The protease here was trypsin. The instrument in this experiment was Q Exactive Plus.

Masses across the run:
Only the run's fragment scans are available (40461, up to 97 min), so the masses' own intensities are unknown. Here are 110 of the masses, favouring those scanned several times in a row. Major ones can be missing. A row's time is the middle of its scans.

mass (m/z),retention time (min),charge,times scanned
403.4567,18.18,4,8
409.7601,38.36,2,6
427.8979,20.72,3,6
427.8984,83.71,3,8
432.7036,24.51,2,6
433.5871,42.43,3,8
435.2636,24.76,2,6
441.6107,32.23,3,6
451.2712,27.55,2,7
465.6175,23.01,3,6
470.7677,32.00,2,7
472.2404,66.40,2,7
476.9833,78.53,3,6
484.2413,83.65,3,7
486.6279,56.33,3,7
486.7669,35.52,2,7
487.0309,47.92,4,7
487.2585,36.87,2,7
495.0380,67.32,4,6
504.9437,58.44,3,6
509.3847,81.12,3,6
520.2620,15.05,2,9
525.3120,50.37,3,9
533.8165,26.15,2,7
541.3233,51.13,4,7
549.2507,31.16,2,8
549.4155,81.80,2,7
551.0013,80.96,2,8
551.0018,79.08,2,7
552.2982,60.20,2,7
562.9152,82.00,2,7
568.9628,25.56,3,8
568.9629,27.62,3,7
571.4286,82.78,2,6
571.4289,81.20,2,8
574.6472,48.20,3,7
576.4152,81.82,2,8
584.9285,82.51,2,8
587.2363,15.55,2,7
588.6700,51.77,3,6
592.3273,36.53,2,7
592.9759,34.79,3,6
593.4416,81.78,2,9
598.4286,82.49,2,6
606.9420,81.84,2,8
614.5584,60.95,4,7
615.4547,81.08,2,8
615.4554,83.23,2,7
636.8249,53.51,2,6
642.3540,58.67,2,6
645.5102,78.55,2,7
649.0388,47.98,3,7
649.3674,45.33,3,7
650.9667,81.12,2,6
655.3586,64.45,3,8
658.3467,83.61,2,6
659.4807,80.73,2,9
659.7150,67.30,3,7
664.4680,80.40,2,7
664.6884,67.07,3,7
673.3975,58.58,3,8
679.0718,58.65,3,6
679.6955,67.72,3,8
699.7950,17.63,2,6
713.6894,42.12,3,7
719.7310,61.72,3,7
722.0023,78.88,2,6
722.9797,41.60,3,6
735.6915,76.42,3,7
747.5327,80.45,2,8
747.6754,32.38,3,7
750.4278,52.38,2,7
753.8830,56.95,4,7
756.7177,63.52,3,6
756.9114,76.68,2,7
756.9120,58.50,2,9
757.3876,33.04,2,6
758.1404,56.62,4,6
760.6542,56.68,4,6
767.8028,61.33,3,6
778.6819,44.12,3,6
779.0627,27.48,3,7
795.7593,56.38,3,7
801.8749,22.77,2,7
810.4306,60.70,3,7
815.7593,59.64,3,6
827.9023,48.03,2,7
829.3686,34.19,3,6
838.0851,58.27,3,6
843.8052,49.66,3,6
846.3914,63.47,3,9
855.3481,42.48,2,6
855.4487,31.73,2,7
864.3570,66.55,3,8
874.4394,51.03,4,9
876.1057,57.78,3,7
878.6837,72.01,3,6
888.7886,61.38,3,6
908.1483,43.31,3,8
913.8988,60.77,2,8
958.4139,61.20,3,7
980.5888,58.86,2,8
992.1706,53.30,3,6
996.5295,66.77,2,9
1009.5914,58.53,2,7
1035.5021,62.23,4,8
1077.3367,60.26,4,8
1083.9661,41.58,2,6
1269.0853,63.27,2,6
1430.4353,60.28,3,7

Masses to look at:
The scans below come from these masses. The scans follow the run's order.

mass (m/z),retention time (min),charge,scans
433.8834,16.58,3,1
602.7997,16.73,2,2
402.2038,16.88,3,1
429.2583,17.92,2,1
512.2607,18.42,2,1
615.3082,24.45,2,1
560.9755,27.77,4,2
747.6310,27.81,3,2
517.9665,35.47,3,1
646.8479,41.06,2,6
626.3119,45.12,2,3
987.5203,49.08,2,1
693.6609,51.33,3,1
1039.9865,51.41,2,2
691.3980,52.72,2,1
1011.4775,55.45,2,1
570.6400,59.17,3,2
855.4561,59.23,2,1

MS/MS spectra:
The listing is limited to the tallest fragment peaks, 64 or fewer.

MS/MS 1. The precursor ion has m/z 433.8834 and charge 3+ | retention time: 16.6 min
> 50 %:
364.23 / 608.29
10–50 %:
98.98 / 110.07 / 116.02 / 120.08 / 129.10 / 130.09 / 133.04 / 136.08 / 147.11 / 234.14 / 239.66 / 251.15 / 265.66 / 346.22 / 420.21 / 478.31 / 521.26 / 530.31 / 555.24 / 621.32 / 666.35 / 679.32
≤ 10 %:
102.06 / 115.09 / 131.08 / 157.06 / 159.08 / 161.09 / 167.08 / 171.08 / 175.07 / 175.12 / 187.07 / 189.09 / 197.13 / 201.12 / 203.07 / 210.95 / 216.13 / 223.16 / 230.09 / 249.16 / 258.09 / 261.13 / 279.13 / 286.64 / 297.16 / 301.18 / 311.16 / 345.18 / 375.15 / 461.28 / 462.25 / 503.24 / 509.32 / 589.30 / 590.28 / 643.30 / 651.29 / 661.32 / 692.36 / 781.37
Assignments:
147.11: y1 +K
234.14: y2 +S
420.21: y4 +GE
521.26: y5 +T
261.13: y5++
608.29: y6 +S
679.32: y7 +A
251.15: b2 +HL
364.23: b3 +I
461.28: b4 +P
621.32: b5 +C[+57.0215]
311.16: b5++
129.10: y1-H2O
130.09: y1-NH3
216.13: y2-H2O
345.18: y3-H2O
503.24: y5-H2O
590.28: y6-H2O
661.32: y7-H2O
346.22: b3-H2O
223.16: a2
131.08: int AS-CO
159.08: int AS
161.09: int ST-CO
171.08: int ST-H2O
187.07: int GE
189.09: int ST
230.09: int PC[+57.0215]-CO
258.09: int PC[+57.0215]
375.15: int STGE
102.06: Imm-E
110.07: Imm-H
133.04: Imm-C(cam)
Match: HLIPC[+57.0215]ASTGESK (secure)

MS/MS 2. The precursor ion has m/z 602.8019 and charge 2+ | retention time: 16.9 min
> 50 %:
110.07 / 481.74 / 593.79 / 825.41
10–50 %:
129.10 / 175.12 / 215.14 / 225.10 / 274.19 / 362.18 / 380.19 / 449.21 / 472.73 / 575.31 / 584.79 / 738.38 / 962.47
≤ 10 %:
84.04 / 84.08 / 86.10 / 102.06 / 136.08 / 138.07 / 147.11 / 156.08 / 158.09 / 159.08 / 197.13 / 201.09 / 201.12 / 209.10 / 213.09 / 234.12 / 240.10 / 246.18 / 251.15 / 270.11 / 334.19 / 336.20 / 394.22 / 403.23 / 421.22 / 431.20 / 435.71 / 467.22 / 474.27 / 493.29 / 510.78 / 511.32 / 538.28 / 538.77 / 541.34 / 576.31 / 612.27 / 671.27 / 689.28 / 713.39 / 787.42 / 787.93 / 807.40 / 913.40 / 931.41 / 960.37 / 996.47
Assignments:
175.12: y1 +R
274.19: y2 +V
403.23: y3 +E
474.27: y4 +A
575.31: y5 +T
738.38: y6 +Y
825.41: y7 +S
962.47: y8 +H
481.74: y8++
538.28: y9++ +L
380.19: b3 +ELH
467.22: b4 +S
931.41: b8
158.09: y1-NH3
807.40: y7-H2O
472.73: y8-H2O++
362.18: b3-H2O
449.21: b4-H2O
612.27: b5-H2O
913.40: b8-H2O
102.06: a1
215.14: a2
593.79: parent-H2O++
201.09: int AE
225.10: int HS
251.15: int LH
84.04: Imm-E-H2O
86.10: Imm-L/I
110.07: Imm-H
136.08: Imm-Y
Match: ELHSYTAEVR (secure)

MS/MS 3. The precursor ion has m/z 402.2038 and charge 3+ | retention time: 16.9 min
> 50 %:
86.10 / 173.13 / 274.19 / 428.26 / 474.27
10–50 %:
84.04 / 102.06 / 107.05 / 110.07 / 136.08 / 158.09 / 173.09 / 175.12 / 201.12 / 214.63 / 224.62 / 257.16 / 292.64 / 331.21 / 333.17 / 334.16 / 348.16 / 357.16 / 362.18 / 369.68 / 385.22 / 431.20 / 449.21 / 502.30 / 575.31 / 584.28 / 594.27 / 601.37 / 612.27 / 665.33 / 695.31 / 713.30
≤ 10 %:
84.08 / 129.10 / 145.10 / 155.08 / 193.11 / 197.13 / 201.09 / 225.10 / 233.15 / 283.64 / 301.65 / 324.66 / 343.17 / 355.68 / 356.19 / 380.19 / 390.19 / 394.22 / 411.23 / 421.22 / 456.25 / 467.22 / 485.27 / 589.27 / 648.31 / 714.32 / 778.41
Same neutral mass as scan 2, in a different charge state and at about the same time. Shared peaks include that scan's b3, b4, y1, y2, y4 and y5.
Assignments:
175.12: y1 +R
274.19: y2 +V
474.27: y4 +AE
575.31: y5 +T
380.19: b3 +ELH
467.22: b4 +S
158.09: y1-NH3
257.16: y2-NH3
385.22: y3-H2O
193.11: y3-H2O++
456.25: y4-H2O
362.18: b3-H2O
449.21: b4-H2O
612.27: b5-H2O
357.16: b6-H2O++
102.06: a1
145.10: int TA-CO
155.08: int TA-H2O
173.09: int TA
201.09: int AE
225.10: int HS
84.04: Imm-E-H2O
86.10: Imm-L/I
110.07: Imm-H
136.08: Imm-Y
Match: ELHSYTAEVR (secure)
Probably mixed in: KGHAVGDIPGVR [z=3] - y3 331.21, b4 394.22, y4 428.26, b7 665.33, b8 778.41

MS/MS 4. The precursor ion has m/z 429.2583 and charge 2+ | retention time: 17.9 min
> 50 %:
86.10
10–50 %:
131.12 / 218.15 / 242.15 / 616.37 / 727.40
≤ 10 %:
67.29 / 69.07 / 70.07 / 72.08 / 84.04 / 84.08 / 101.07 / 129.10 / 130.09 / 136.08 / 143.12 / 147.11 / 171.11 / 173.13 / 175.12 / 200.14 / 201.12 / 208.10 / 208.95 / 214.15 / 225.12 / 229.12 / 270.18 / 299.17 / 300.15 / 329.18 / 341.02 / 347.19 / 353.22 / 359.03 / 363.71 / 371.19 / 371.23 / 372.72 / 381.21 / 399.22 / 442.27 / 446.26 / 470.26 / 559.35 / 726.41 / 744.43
Assignments:
147.11: y1 +K
218.15: y2 +A
347.19: y3 +E
446.26: y4 +V
559.35: y5 +I
616.37: y6 +G
744.43: y7 +Q
372.72: y7++
242.15: b2 +IQ
299.17: b3 +G
129.10: y1-H2O
130.09: y1-NH3
200.14: y2-H2O
201.12: y2-NH3
329.18: y3-H2O
726.41: y7-H2O
727.40: y7-NH3
363.71: y7-H2O++
225.12: b2-NH3
214.15: a2
143.12: int GI-CO
171.11: int GI
229.12: int VE
270.18: int GIV
399.22: int GIVE
72.08: Imm-V
84.04: Imm-E-H2O
84.08: Imm-K-NH3
86.10: Imm-L/I
101.07: Imm-Q
Match: IQGIVEAK (secure)

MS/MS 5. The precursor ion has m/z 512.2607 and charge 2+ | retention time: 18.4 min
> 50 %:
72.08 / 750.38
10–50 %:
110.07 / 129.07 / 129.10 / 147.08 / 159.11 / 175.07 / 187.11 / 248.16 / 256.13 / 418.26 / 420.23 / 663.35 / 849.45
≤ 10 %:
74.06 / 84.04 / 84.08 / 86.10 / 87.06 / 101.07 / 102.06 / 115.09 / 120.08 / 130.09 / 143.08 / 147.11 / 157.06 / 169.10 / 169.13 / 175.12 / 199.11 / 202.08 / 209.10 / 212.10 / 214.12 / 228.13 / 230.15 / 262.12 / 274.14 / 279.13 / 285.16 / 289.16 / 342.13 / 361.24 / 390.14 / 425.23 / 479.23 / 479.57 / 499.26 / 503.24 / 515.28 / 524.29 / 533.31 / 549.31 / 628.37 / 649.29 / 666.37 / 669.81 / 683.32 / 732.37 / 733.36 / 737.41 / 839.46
Assignments:
147.11: y1 +K
248.16: y2 +T
361.24: y3 +L
418.26: y4 +G
549.31: y5 +M
663.35: y6 +N
750.38: y7 +S
849.45: y8 +V
425.23: y8++
175.07: b2 +SS
274.14: b3 +V
129.10: y1-H2O
130.09: y1-NH3
230.15: y2-H2O
732.37: y7-H2O
733.36: y7-NH3
157.06: b2-H2O
256.13: b3-H2O
147.08: a2
159.11: int SV-CO
169.10: int SV-H2O
187.11: int SV
202.08: int SN
390.14: int SNMG
72.08: Imm-V
74.06: Imm-T
84.08: Imm-K-NH3
86.10: Imm-L/I
87.06: Imm-N
Match: SSVSNMGLTK (secure)

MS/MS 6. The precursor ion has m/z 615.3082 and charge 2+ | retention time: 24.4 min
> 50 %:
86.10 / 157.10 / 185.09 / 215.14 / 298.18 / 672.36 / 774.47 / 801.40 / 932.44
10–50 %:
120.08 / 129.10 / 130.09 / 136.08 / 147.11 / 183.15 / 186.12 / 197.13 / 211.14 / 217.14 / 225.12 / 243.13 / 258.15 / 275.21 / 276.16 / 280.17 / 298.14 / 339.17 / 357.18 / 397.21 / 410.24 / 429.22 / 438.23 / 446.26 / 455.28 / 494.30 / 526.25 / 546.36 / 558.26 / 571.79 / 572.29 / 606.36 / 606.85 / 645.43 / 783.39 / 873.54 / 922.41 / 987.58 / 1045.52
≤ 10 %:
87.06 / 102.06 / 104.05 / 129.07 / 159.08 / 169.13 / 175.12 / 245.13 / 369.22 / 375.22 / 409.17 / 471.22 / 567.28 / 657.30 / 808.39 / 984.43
Assignments:
147.11: y1 +K
375.22: y3 +VE
446.26: y4 +A
672.36: y6 +PE
801.40: y7 +E
932.44: y8 +M
1045.52: y9 +L
571.79: y10++ +P
185.09: b2 +SP
298.18: b3 +L
429.22: b4 +M
558.26: b5 +E
129.10: y1-H2O
130.09: y1-NH3
258.15: y2-H2O
783.39: y7-H2O
280.17: b3-H2O
157.10: a2
183.15: int PL-CO
211.14: int PL
217.14: int LM-CO
245.13: int LM
298.14: int PEA
397.21: int PEAV
471.22: int PLME
526.25: int PEAVE
86.10: Imm-L/I
102.06: Imm-E
104.05: Imm-M
Match: SPLMEPEAVEK (secure)

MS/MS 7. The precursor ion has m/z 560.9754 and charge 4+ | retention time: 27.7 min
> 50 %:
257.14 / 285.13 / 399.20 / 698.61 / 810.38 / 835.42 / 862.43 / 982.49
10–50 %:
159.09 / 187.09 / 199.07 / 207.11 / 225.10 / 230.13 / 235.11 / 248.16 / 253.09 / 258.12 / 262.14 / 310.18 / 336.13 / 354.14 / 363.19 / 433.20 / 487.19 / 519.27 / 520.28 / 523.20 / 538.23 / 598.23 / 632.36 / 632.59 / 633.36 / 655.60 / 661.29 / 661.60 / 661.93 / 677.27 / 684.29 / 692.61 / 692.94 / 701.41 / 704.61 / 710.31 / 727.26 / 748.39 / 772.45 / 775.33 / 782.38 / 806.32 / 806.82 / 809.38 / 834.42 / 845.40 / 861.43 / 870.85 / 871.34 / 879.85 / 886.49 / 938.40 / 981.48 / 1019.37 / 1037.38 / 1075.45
Assignments:
262.14: y2 +DK
399.20: y3 +H
661.29: y5 +FD
775.33: y6 +N
938.40: y7 +Y
1075.45: y8 +H
538.23: y8++
684.29: y10++ +YE
806.32: y12++ +DE
879.85: y13++ +F
632.59: y14+++ +H
661.60: y15+++ +S
704.61: y16+++ +E
1037.38: b8
870.85: y13-H2O++
871.34: y13-NH3++
727.26: b6-H2O
1019.37: b8-H2O
336.13: int ESH-H2O
354.14: int ESH
487.19: int SHFD
806.82: y12++ isotope
Match: [+42.0106]-SESHFDEYEHYNFDHDK (secure)

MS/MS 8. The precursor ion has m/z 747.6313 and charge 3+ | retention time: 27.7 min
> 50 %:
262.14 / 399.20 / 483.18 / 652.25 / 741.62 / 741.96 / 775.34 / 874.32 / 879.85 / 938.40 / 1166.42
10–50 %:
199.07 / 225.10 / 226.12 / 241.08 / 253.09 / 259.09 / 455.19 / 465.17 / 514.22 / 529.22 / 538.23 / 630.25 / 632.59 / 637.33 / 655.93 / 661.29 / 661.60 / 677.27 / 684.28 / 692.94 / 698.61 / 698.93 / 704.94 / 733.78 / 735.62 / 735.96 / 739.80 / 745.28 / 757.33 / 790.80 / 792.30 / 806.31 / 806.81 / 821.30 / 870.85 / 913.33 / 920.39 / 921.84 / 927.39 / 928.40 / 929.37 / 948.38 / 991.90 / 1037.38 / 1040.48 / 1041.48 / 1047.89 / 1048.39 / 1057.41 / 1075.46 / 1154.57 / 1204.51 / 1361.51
Same neutral mass as scan 7, in a different charge state and at about the same time. Recurring here: that scan's y7, y8, y8++, y10++, y12++, y13++, y14+++ and y15+++.
Assignments:
262.14: y2 +DK
399.20: y3 +H
514.22: y4 +D
661.29: y5 +F
775.34: y6 +N
938.40: y7 +Y
1075.46: y8 +H
538.23: y8++
1204.51: y9 +E
684.28: y10++ +Y
806.31: y12++ +DE
879.85: y13++ +F
948.38: y14++ +H
632.59: y14+++
991.90: y15++ +S
661.60: y15+++
259.09: b2 +[+42.0106]-SE
483.18: b4 +SH
630.25: b5 +F
745.28: b6 +D
874.32: b7 +E
1037.38: b8 +Y
1166.42: b9 +E
652.25: b10++ +H
733.78: b11++ +Y
790.80: b12++ +N
921.84: b14++ +FD
1047.89: b16++ +HD
757.33: y6-H2O
920.39: y7-H2O
529.22: y8-H2O++
739.80: y11-H2O++
870.85: y13-H2O++
241.08: b2-H2O
465.17: b4-H2O
913.33: b14-NH3++
455.19: a4
741.62: parent-H2O+++
741.96: parent-NH3+++
225.10: int SH
253.09: int DH
806.81: y12++ isotope
1048.39: b16++ isotope
Match: [+42.0106]-SESHFDEYEHYNFDHDK (secure)

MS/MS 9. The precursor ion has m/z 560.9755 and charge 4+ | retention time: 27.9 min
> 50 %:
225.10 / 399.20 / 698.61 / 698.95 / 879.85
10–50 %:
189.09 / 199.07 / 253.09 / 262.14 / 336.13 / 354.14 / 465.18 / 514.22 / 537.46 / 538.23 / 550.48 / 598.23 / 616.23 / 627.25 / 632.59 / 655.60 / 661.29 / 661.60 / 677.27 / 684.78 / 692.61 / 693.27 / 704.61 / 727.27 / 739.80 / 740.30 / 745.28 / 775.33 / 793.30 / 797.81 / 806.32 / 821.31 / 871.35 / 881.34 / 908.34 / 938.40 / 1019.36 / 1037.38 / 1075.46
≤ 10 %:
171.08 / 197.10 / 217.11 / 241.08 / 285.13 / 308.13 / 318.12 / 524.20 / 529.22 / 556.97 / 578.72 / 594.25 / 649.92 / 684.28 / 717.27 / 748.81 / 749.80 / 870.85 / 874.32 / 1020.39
Same precursor as scan 7 and at about the same time. Recurring here: that scan's y8, y8++, y10++, y12++, y13++, y14+++, y15+++ and y16+++.
Assignments:
262.14: y2 +DK
399.20: y3 +H
514.22: y4 +D
661.29: y5 +F
775.33: y6 +N
938.40: y7 +Y
1075.46: y8 +H
538.23: y8++
684.28: y10++ +YE
748.81: y11++ +E
806.32: y12++ +D
879.85: y13++ +F
632.59: y14+++ +H
661.60: y15+++ +S
704.61: y16+++ +E
745.28: b6
874.32: b7 +E
1037.38: b8 +Y
529.22: y8-H2O++
594.25: y9-NH3++
739.80: y11-H2O++
740.30: y11-NH3++
797.81: y12-NH3++
870.85: y13-H2O++
241.08: b2-H2O
465.18: b4-H2O
727.27: b6-H2O
1019.36: b8-H2O
197.10: int SH-CO
225.10: int SH
253.09: int DH
285.13: int HF
336.13: int ESH-H2O
354.14: int ESH
871.35: y13-H2O++ isotope
Match: [+42.0106]-SESHFDEYEHYNFDHDK (secure)

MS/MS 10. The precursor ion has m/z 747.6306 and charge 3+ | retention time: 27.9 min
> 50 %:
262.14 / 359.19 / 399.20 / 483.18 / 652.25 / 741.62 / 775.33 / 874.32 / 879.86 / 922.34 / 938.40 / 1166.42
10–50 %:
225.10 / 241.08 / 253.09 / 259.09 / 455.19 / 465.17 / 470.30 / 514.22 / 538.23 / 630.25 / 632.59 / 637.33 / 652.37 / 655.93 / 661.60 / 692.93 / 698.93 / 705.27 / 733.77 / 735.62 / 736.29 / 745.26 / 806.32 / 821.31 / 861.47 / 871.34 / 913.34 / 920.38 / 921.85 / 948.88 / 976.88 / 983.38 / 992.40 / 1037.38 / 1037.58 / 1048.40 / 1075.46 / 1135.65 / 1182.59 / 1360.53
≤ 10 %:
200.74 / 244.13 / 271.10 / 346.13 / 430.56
Same precursor as scan 8 and at about the same time. Recurring here: scan 8's y6, y7, y8, y8++, y12++, y13++, y14+++ and y15+++.
Assignments:
262.14: y2 +DK
399.20: y3 +H
514.22: y4 +D
775.33: y6 +NF
938.40: y7 +Y
1075.46: y8 +H
538.23: y8++
806.32: y12++
879.86: y13++ +F
632.59: y14+++ +H
661.60: y15+++ +S
259.09: b2 +[+42.0106]-SE
346.13: b3 +S
483.18: b4 +H
630.25: b5 +F
745.26: b6 +D
874.32: b7 +E
1037.38: b8 +Y
1166.42: b9 +E
652.25: b10++ +H
733.77: b11++ +Y
921.85: b14++ +NFD
244.13: y2-H2O
920.38: y7-H2O
871.34: y13-NH3++
983.38: y15-NH3++
241.08: b2-H2O
465.17: b4-H2O
913.34: b14-NH3++
455.19: a4
741.62: parent-H2O+++
225.10: int SH
253.09: int DH
Match: [+42.0106]-SESHFDEYEHYNFDHDK (secure)

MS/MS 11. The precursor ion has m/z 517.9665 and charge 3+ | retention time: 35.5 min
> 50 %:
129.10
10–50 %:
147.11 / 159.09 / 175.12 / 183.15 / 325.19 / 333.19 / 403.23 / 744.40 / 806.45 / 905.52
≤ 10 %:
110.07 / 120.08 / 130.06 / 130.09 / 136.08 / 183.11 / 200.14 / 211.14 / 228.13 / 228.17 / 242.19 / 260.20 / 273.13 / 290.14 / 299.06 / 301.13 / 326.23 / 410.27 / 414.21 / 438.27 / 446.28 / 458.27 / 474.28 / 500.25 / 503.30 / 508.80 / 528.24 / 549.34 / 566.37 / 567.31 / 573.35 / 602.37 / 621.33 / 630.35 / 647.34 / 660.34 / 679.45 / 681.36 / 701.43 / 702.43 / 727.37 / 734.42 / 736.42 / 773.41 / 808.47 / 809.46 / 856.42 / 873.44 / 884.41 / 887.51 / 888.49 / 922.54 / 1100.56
Assignments:
175.12: y1 +R
290.14: y2 +D
403.23: y3 +I
630.35: y5 +LN
744.40: y6 +N
873.44: y7 +E
1100.56: y9 +NI
242.19: b2 +IK
566.37: b5 +PLN
679.45: b6 +I
922.54: b8 +EN
500.25: y4-NH3
727.37: y6-NH3
856.42: y7-NH3
647.34: y11-NH3++
549.34: b5-NH3
325.19: int PLN
438.27: int PLNI
567.31: int PLNIE
681.36: int PLNIEN
Match: IKPLNIENLNIDR (secure)

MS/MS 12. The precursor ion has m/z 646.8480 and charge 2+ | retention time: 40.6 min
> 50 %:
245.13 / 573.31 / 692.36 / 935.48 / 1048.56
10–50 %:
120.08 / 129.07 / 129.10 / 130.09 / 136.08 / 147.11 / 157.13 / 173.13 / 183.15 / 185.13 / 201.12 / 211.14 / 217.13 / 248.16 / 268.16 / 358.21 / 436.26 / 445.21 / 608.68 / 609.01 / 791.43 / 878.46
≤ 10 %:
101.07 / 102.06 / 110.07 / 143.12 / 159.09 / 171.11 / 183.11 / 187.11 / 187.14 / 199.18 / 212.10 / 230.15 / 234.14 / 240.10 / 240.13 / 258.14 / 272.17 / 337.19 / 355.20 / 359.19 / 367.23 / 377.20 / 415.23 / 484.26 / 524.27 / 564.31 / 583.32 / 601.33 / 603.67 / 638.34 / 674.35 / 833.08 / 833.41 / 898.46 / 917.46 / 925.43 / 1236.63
Assignments:
147.11: y1 +K
234.14: y2 +S
377.20: y3 +E[+14.0157]
524.27: y4 +F
692.36: y6 +PA
791.43: y7 +V
878.46: y8 +S
935.48: y9 +G
1048.56: y10 +L
573.31: y11++ +P
245.13: b2 +FP
358.21: b3 +L
415.23: b4 +G
601.33: b6 +SV
129.10: y1-H2O
130.09: y1-NH3
359.19: y3-H2O
674.35: y6-H2O
917.46: y9-H2O
564.31: y11-H2O++
484.26: b5-H2O
583.32: b6-H2O
217.13: a2
143.12: int LG-CO
171.11: int LG
183.15: int PL-CO
187.11: int SV
211.14: int PL
240.13: int LGS-H2O
258.14: int LGS
268.16: int PLG
355.20: int PLGS
120.08: Imm-F
Match: FPLGSVPAFE[+14.0157]SK (uncertain)

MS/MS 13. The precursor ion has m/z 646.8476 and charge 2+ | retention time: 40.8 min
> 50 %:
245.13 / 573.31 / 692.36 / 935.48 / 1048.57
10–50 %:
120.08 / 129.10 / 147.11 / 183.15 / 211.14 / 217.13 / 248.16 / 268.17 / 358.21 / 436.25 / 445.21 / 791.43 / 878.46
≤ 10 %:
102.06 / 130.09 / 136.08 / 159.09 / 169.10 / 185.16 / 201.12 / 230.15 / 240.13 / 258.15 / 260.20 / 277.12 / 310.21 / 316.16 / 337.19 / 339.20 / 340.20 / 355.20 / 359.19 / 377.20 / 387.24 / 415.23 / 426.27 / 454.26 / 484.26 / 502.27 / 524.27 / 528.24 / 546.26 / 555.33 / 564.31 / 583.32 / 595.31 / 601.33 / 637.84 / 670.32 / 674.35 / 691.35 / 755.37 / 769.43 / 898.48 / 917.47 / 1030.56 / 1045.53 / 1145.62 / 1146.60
Assignments: no ion series assigned
Match: unknown

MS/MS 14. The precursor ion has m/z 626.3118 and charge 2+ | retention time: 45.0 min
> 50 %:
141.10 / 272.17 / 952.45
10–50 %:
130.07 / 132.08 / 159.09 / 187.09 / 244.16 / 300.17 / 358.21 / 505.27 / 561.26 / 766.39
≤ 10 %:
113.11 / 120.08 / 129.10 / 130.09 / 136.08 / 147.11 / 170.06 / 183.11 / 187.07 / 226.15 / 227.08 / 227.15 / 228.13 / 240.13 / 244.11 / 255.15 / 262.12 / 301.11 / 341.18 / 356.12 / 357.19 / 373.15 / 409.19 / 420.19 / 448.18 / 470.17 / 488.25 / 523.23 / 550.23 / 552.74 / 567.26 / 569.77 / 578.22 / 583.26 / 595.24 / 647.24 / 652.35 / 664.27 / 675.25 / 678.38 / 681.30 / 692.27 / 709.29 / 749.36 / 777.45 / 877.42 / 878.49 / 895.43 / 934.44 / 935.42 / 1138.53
Assignments:
147.11: y1 +K
244.16: y2 +P
358.21: y3 +N
505.27: y4 +F
652.35: y5 +F
766.39: y6 +N
895.43: y7 +E
952.45: y8 +G
1138.53: y9 +W
569.77: y9++
300.17: b2 +LW
357.19: b3 +G
129.10: y1-H2O
130.09: y1-NH3
226.15: y2-H2O
341.18: y3-NH3
488.25: y4-NH3
749.36: y6-NH3
877.42: y7-H2O
934.44: y8-H2O
935.42: y8-NH3
561.26: y9-NH3++
272.17: a2
187.07: int GE
244.11: int WG
262.12: int NF
301.11: int GEN
373.15: int WGE
409.19: int NFF
448.18: int GENF
523.23: int NFFN
120.08: Imm-F
159.09: Imm-W
Match: LWGENFFNPK (secure)

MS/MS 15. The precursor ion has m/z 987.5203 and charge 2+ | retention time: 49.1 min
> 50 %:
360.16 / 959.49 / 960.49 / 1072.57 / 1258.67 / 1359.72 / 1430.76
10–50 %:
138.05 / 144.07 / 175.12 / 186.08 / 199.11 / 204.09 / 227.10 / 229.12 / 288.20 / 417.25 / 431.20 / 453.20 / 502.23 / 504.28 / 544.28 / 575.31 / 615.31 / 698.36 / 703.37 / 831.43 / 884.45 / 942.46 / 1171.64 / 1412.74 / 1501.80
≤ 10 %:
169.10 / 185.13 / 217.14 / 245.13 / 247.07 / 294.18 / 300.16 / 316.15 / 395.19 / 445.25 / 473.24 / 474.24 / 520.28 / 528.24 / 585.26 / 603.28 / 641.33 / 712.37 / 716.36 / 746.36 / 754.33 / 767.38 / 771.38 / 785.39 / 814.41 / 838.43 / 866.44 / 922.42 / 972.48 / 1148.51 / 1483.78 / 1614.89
Assignments:
175.12: y1 +R
288.20: y2 +I
417.25: y3 +E
504.28: y4 +S
575.31: y5 +A
703.37: y6 +Q
831.43: y7 +Q
959.49: y8 +Q
1072.57: y9 +L
1171.64: y10 +V
1258.67: y11 +S
1359.72: y12 +T
1430.76: y13 +A
1501.80: y14 +A
1614.89: y15 +L
229.12: b2 +ID
360.16: b3 +M
473.24: b4 +L
544.28: b5 +A
615.31: b6 +A
716.36: b7 +T
814.41: y7-NH3
942.46: y8-NH3
1412.74: y13-H2O
1483.78: y14-H2O
698.36: b7-H2O
785.39: b8-H2O
884.45: b9-H2O
445.25: a4
185.13: int LA
217.14: int ML-CO
245.13: int ML
247.07: int DM
431.20: int DMLA
Match: IDMLAATSVLQQQASEIR (secure)

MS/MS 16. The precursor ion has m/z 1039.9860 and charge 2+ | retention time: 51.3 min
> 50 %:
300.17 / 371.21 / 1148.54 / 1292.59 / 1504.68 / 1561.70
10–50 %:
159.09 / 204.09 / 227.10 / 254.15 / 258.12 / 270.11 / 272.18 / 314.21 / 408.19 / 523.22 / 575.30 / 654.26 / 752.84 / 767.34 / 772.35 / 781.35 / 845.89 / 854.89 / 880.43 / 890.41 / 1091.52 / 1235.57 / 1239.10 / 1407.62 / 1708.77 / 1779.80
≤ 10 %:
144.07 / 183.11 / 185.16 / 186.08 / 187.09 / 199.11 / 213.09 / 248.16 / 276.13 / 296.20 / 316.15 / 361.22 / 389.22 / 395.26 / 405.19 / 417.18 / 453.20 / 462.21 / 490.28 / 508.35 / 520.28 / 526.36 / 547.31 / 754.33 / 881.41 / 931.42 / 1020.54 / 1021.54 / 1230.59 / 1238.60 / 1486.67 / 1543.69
Assignments:
248.16: y2 +TK
408.19: y3 +C[+57.0215]
523.22: y4 +D
654.26: y5 +M
767.34: y6 +L
880.43: y7 +L
1091.52: y9 +PN
1148.54: y10 +G
1235.57: y11 +S
1292.59: y12 +G
1407.62: y13 +D
1504.68: y14 +P
752.84: y14++
1561.70: y15 +G
781.35: y15++
1708.77: y16 +F
854.89: y16++
1779.80: y17 +A
890.41: y17++
300.17: b2 +IW
371.21: b3 +A
575.30: b5 +FG
931.42: b9
1486.67: y14-H2O
1543.69: y15-H2O
772.35: y15-H2O++
845.89: y16-H2O++
272.18: a2
213.09: int PD
258.12: int WA
270.11: int GPD
276.13: int AFG
405.19: int WAF
417.18: int FGPD
462.21: int WAFG
159.09: Imm-W
Match: IWAFGPDGSGPNLLMDC[+57.0215]TK (secure)

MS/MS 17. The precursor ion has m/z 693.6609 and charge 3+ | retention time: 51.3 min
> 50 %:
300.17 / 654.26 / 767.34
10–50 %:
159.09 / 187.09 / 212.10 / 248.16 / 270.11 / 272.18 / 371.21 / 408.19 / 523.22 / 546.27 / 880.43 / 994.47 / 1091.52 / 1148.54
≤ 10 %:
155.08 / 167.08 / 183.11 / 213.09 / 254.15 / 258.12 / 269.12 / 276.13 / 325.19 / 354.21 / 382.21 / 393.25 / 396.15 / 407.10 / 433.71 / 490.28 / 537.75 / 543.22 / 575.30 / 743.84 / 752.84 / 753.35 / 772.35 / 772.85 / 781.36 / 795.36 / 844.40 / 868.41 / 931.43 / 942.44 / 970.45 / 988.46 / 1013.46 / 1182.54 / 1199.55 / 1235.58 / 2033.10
Same neutral mass as scan 16, at another charge and at about the same time. The peaks in common include that scan's y5, y6, y7, y9, y10, y11, y14++ and y15++.
Assignments:
248.16: y2 +TK
408.19: y3 +C[+57.0215]
523.22: y4 +D
654.26: y5 +M
767.34: y6 +L
880.43: y7 +L
994.47: y8 +N
1091.52: y9 +P
546.27: y9++
1148.54: y10 +G
1235.58: y11 +S
752.84: y14++ +PDG
781.36: y15++ +G
300.17: b2 +IW
371.21: b3 +A
575.30: b5 +FG
844.40: b8 +PDG
931.43: b9 +S
988.46: b10 +G
1199.55: b12 +PN
537.75: y9-NH3++
743.84: y14-H2O++
772.35: y15-H2O++
772.85: y15-NH3++
272.18: a2
155.08: int GP
212.10: int PN
213.09: int PD
258.12: int WA
269.12: int GPN
270.11: int GPD
276.13: int AFG
325.19: int PNL
382.21: int GPNL
407.10: int MDC[+57.0215]
159.09: Imm-W
753.35: y14++ isotope
Match: IWAFGPDGSGPNLLMDC[+57.0215]TK (secure)

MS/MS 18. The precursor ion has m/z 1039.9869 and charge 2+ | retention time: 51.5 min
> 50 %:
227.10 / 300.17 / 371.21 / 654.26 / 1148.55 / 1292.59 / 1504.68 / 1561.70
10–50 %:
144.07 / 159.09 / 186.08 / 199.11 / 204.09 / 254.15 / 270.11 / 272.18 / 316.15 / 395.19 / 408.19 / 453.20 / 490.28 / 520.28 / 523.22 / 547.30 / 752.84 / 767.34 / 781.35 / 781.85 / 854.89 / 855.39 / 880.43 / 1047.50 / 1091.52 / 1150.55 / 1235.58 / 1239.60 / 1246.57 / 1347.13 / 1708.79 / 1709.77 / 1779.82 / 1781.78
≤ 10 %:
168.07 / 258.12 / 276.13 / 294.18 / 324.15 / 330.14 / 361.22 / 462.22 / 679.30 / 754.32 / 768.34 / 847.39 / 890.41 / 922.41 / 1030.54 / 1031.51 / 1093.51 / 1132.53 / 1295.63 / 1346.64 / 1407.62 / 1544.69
Same neutral mass as scan 17, in a different charge state and at about the same time. Recurring here: that scan's y5, y6, y7, y9, y10, y11, y14++ and y15++.
Assignments:
408.19: y3 +C[+57.0215]TK
523.22: y4 +D
654.26: y5 +M
767.34: y6 +L
880.43: y7 +L
1091.52: y9 +PN
1148.55: y10 +G
1235.58: y11 +S
1292.59: y12 +G
1407.62: y13 +D
1504.68: y14 +P
752.84: y14++
1561.70: y15 +G
781.35: y15++
1708.79: y16 +F
854.89: y16++
1779.82: y17 +A
890.41: y17++
300.17: b2 +IW
371.21: b3 +A
1544.69: y15-NH3
272.18: a2
258.12: int WA
270.11: int GPD
276.13: int AFG
462.22: int WAFG
159.09: Imm-W
781.85: y15++ isotope
855.39: y16++ isotope
Match: IWAFGPDGSGPNLLMDC[+57.0215]TK (secure)

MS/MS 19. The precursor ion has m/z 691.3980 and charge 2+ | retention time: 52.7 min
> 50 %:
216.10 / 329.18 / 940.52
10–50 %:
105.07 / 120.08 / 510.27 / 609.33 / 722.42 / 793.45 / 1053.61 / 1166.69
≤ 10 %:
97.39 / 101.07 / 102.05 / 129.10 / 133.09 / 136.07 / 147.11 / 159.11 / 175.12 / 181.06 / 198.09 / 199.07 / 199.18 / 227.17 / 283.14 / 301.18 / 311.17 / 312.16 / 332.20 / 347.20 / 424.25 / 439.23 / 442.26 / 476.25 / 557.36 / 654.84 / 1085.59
Assignments:
175.12: y1 +R
347.20: y3 +TA
510.27: y4 +Y
609.33: y5 +V
722.42: y6 +I
793.45: y7 +A
940.52: y8 +F
1053.61: y9 +L
1166.69: y10 +L
216.10: b2 +SQ
329.18: b3 +L
442.26: b4 +L
198.09: b2-H2O
199.07: b2-NH3
311.17: b3-H2O
312.16: b3-NH3
424.25: b4-H2O
199.18: int LL-CO
227.17: int LL
332.20: int LFA
101.07: Imm-Q
120.08: Imm-F
136.07: Imm-Y
Match: SQLLFAIVYTAR (secure)

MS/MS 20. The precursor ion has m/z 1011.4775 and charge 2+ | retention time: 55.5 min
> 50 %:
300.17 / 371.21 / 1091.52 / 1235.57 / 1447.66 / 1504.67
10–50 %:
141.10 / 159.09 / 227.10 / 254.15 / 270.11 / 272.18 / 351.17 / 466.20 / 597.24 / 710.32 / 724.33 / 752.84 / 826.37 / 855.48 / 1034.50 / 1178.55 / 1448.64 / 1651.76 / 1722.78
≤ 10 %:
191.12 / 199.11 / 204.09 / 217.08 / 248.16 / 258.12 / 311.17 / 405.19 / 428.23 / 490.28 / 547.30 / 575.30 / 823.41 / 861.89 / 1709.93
Relative to scan 16, the neutral mass is about 57.02 Da lighter. Shared peaks include scan 16's b2, b3, b5 and y2. Shifted by that mass: that scan's y3 to 351.17, y4 to 466.20, y5 to 597.24, y6 to 710.32, y7 to 823.41.
Assignments:
248.16: y2 +TK
351.17: y3 +C
466.20: y4 +D
597.24: y5 +M
710.32: y6 +L
823.41: y7 +L
1034.50: y9 +PN
1091.52: y10 +G
1178.55: y11 +S
1235.57: y12 +G
1447.66: y14 +PD
724.33: y14++
1504.67: y15 +G
752.84: y15++
1651.76: y16 +F
826.37: y16++
1722.78: y17 +A
861.89: y17++
300.17: b2 +IW
371.21: b3 +A
575.30: b5 +FG
272.18: a2
547.30: a5
258.12: int WA
270.11: int GPD
405.19: int WAF
159.09: Imm-W
Match: IWAFGPDGSGPNLLMDCTK (secure)

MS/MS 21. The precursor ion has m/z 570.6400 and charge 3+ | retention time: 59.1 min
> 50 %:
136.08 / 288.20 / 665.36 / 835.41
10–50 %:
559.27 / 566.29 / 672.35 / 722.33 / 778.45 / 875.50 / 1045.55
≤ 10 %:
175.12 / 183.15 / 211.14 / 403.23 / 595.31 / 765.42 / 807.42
Assignments:
175.12: y1 +R
288.20: y2 +I
403.23: y3 +D
566.29: y4 +Y
778.45: y6 +VI
875.50: y7 +P
211.14: b2 +LP
672.35: b5 +WFQ
835.41: b6 +Y
183.15: a2
559.27: int PWFQ
722.33: int PWFQY
136.08: Imm-Y
Match: LPWFQYPVIYDIR (probable)

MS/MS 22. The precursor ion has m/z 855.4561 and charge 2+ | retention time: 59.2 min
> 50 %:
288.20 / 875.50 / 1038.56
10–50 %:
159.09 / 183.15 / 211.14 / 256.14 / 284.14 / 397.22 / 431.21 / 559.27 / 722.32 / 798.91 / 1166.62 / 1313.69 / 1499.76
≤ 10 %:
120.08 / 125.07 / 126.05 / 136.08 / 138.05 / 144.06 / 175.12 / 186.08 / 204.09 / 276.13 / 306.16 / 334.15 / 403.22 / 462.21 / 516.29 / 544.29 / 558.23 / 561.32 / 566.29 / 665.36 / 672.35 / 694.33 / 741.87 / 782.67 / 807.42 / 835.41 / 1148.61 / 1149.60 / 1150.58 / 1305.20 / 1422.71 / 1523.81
The same neutral mass as scan 21, in a different charge state and at about the same time. The peaks in common include scan 21's b2, b5, b6, y1, y2, y4 and y7.
Assignments:
175.12: y1 +R
288.20: y2 +I
566.29: y4 +YD
875.50: y7 +PVI
1038.56: y8 +Y
1166.62: y9 +Q
1313.69: y10 +F
1499.76: y11 +W
798.91: y12++ +P
211.14: b2 +LP
397.22: b3 +W
544.29: b4 +F
672.35: b5 +Q
835.41: b6 +Y
1422.71: b11
1148.61: y9-H2O
1149.60: y9-NH3
741.87: y11-NH3++
183.15: a2
516.29: a4
807.42: a6
256.14: int PW-CO
276.13: int FQ
284.14: int PW
306.16: int WF-CO
334.15: int WF
431.21: int PWF
462.21: int WFQ
559.27: int PWFQ
120.08: Imm-F
136.08: Imm-Y
159.09: Imm-W
Match: LPWFQYPVIYDIR (secure)

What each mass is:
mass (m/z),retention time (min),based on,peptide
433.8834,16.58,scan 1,HLIPC[+57.0215]ASTGESK
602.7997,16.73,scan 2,ELHSYTAEVR
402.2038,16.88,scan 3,ELHSYTAEVR
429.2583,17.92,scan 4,IQGIVEAK
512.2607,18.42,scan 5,SSVSNMGLTK
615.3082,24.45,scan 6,SPLMEPEAVEK
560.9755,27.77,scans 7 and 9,[+42.0106]-SESHFDEYEHYNFDHDK
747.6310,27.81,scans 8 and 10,[+42.0106]-SESHFDEYEHYNFDHDK
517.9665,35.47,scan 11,IKPLNIENLNIDR
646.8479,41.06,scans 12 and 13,FPLGSVPAFE[+14.0157]SK (only a guess)
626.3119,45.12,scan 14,LWGENFFNPK
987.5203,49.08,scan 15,IDMLAATSVLQQQASEIR
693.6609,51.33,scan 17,IWAFGPDGSGPNLLMDC[+57.0215]TK
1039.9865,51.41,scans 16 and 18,IWAFGPDGSGPNLLMDC[+57.0215]TK
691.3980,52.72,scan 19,SQLLFAIVYTAR
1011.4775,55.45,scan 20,IWAFGPDGSGPNLLMDCTK
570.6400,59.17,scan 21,LPWFQYPVIYDIR
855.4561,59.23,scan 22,LPWFQYPVIYDIR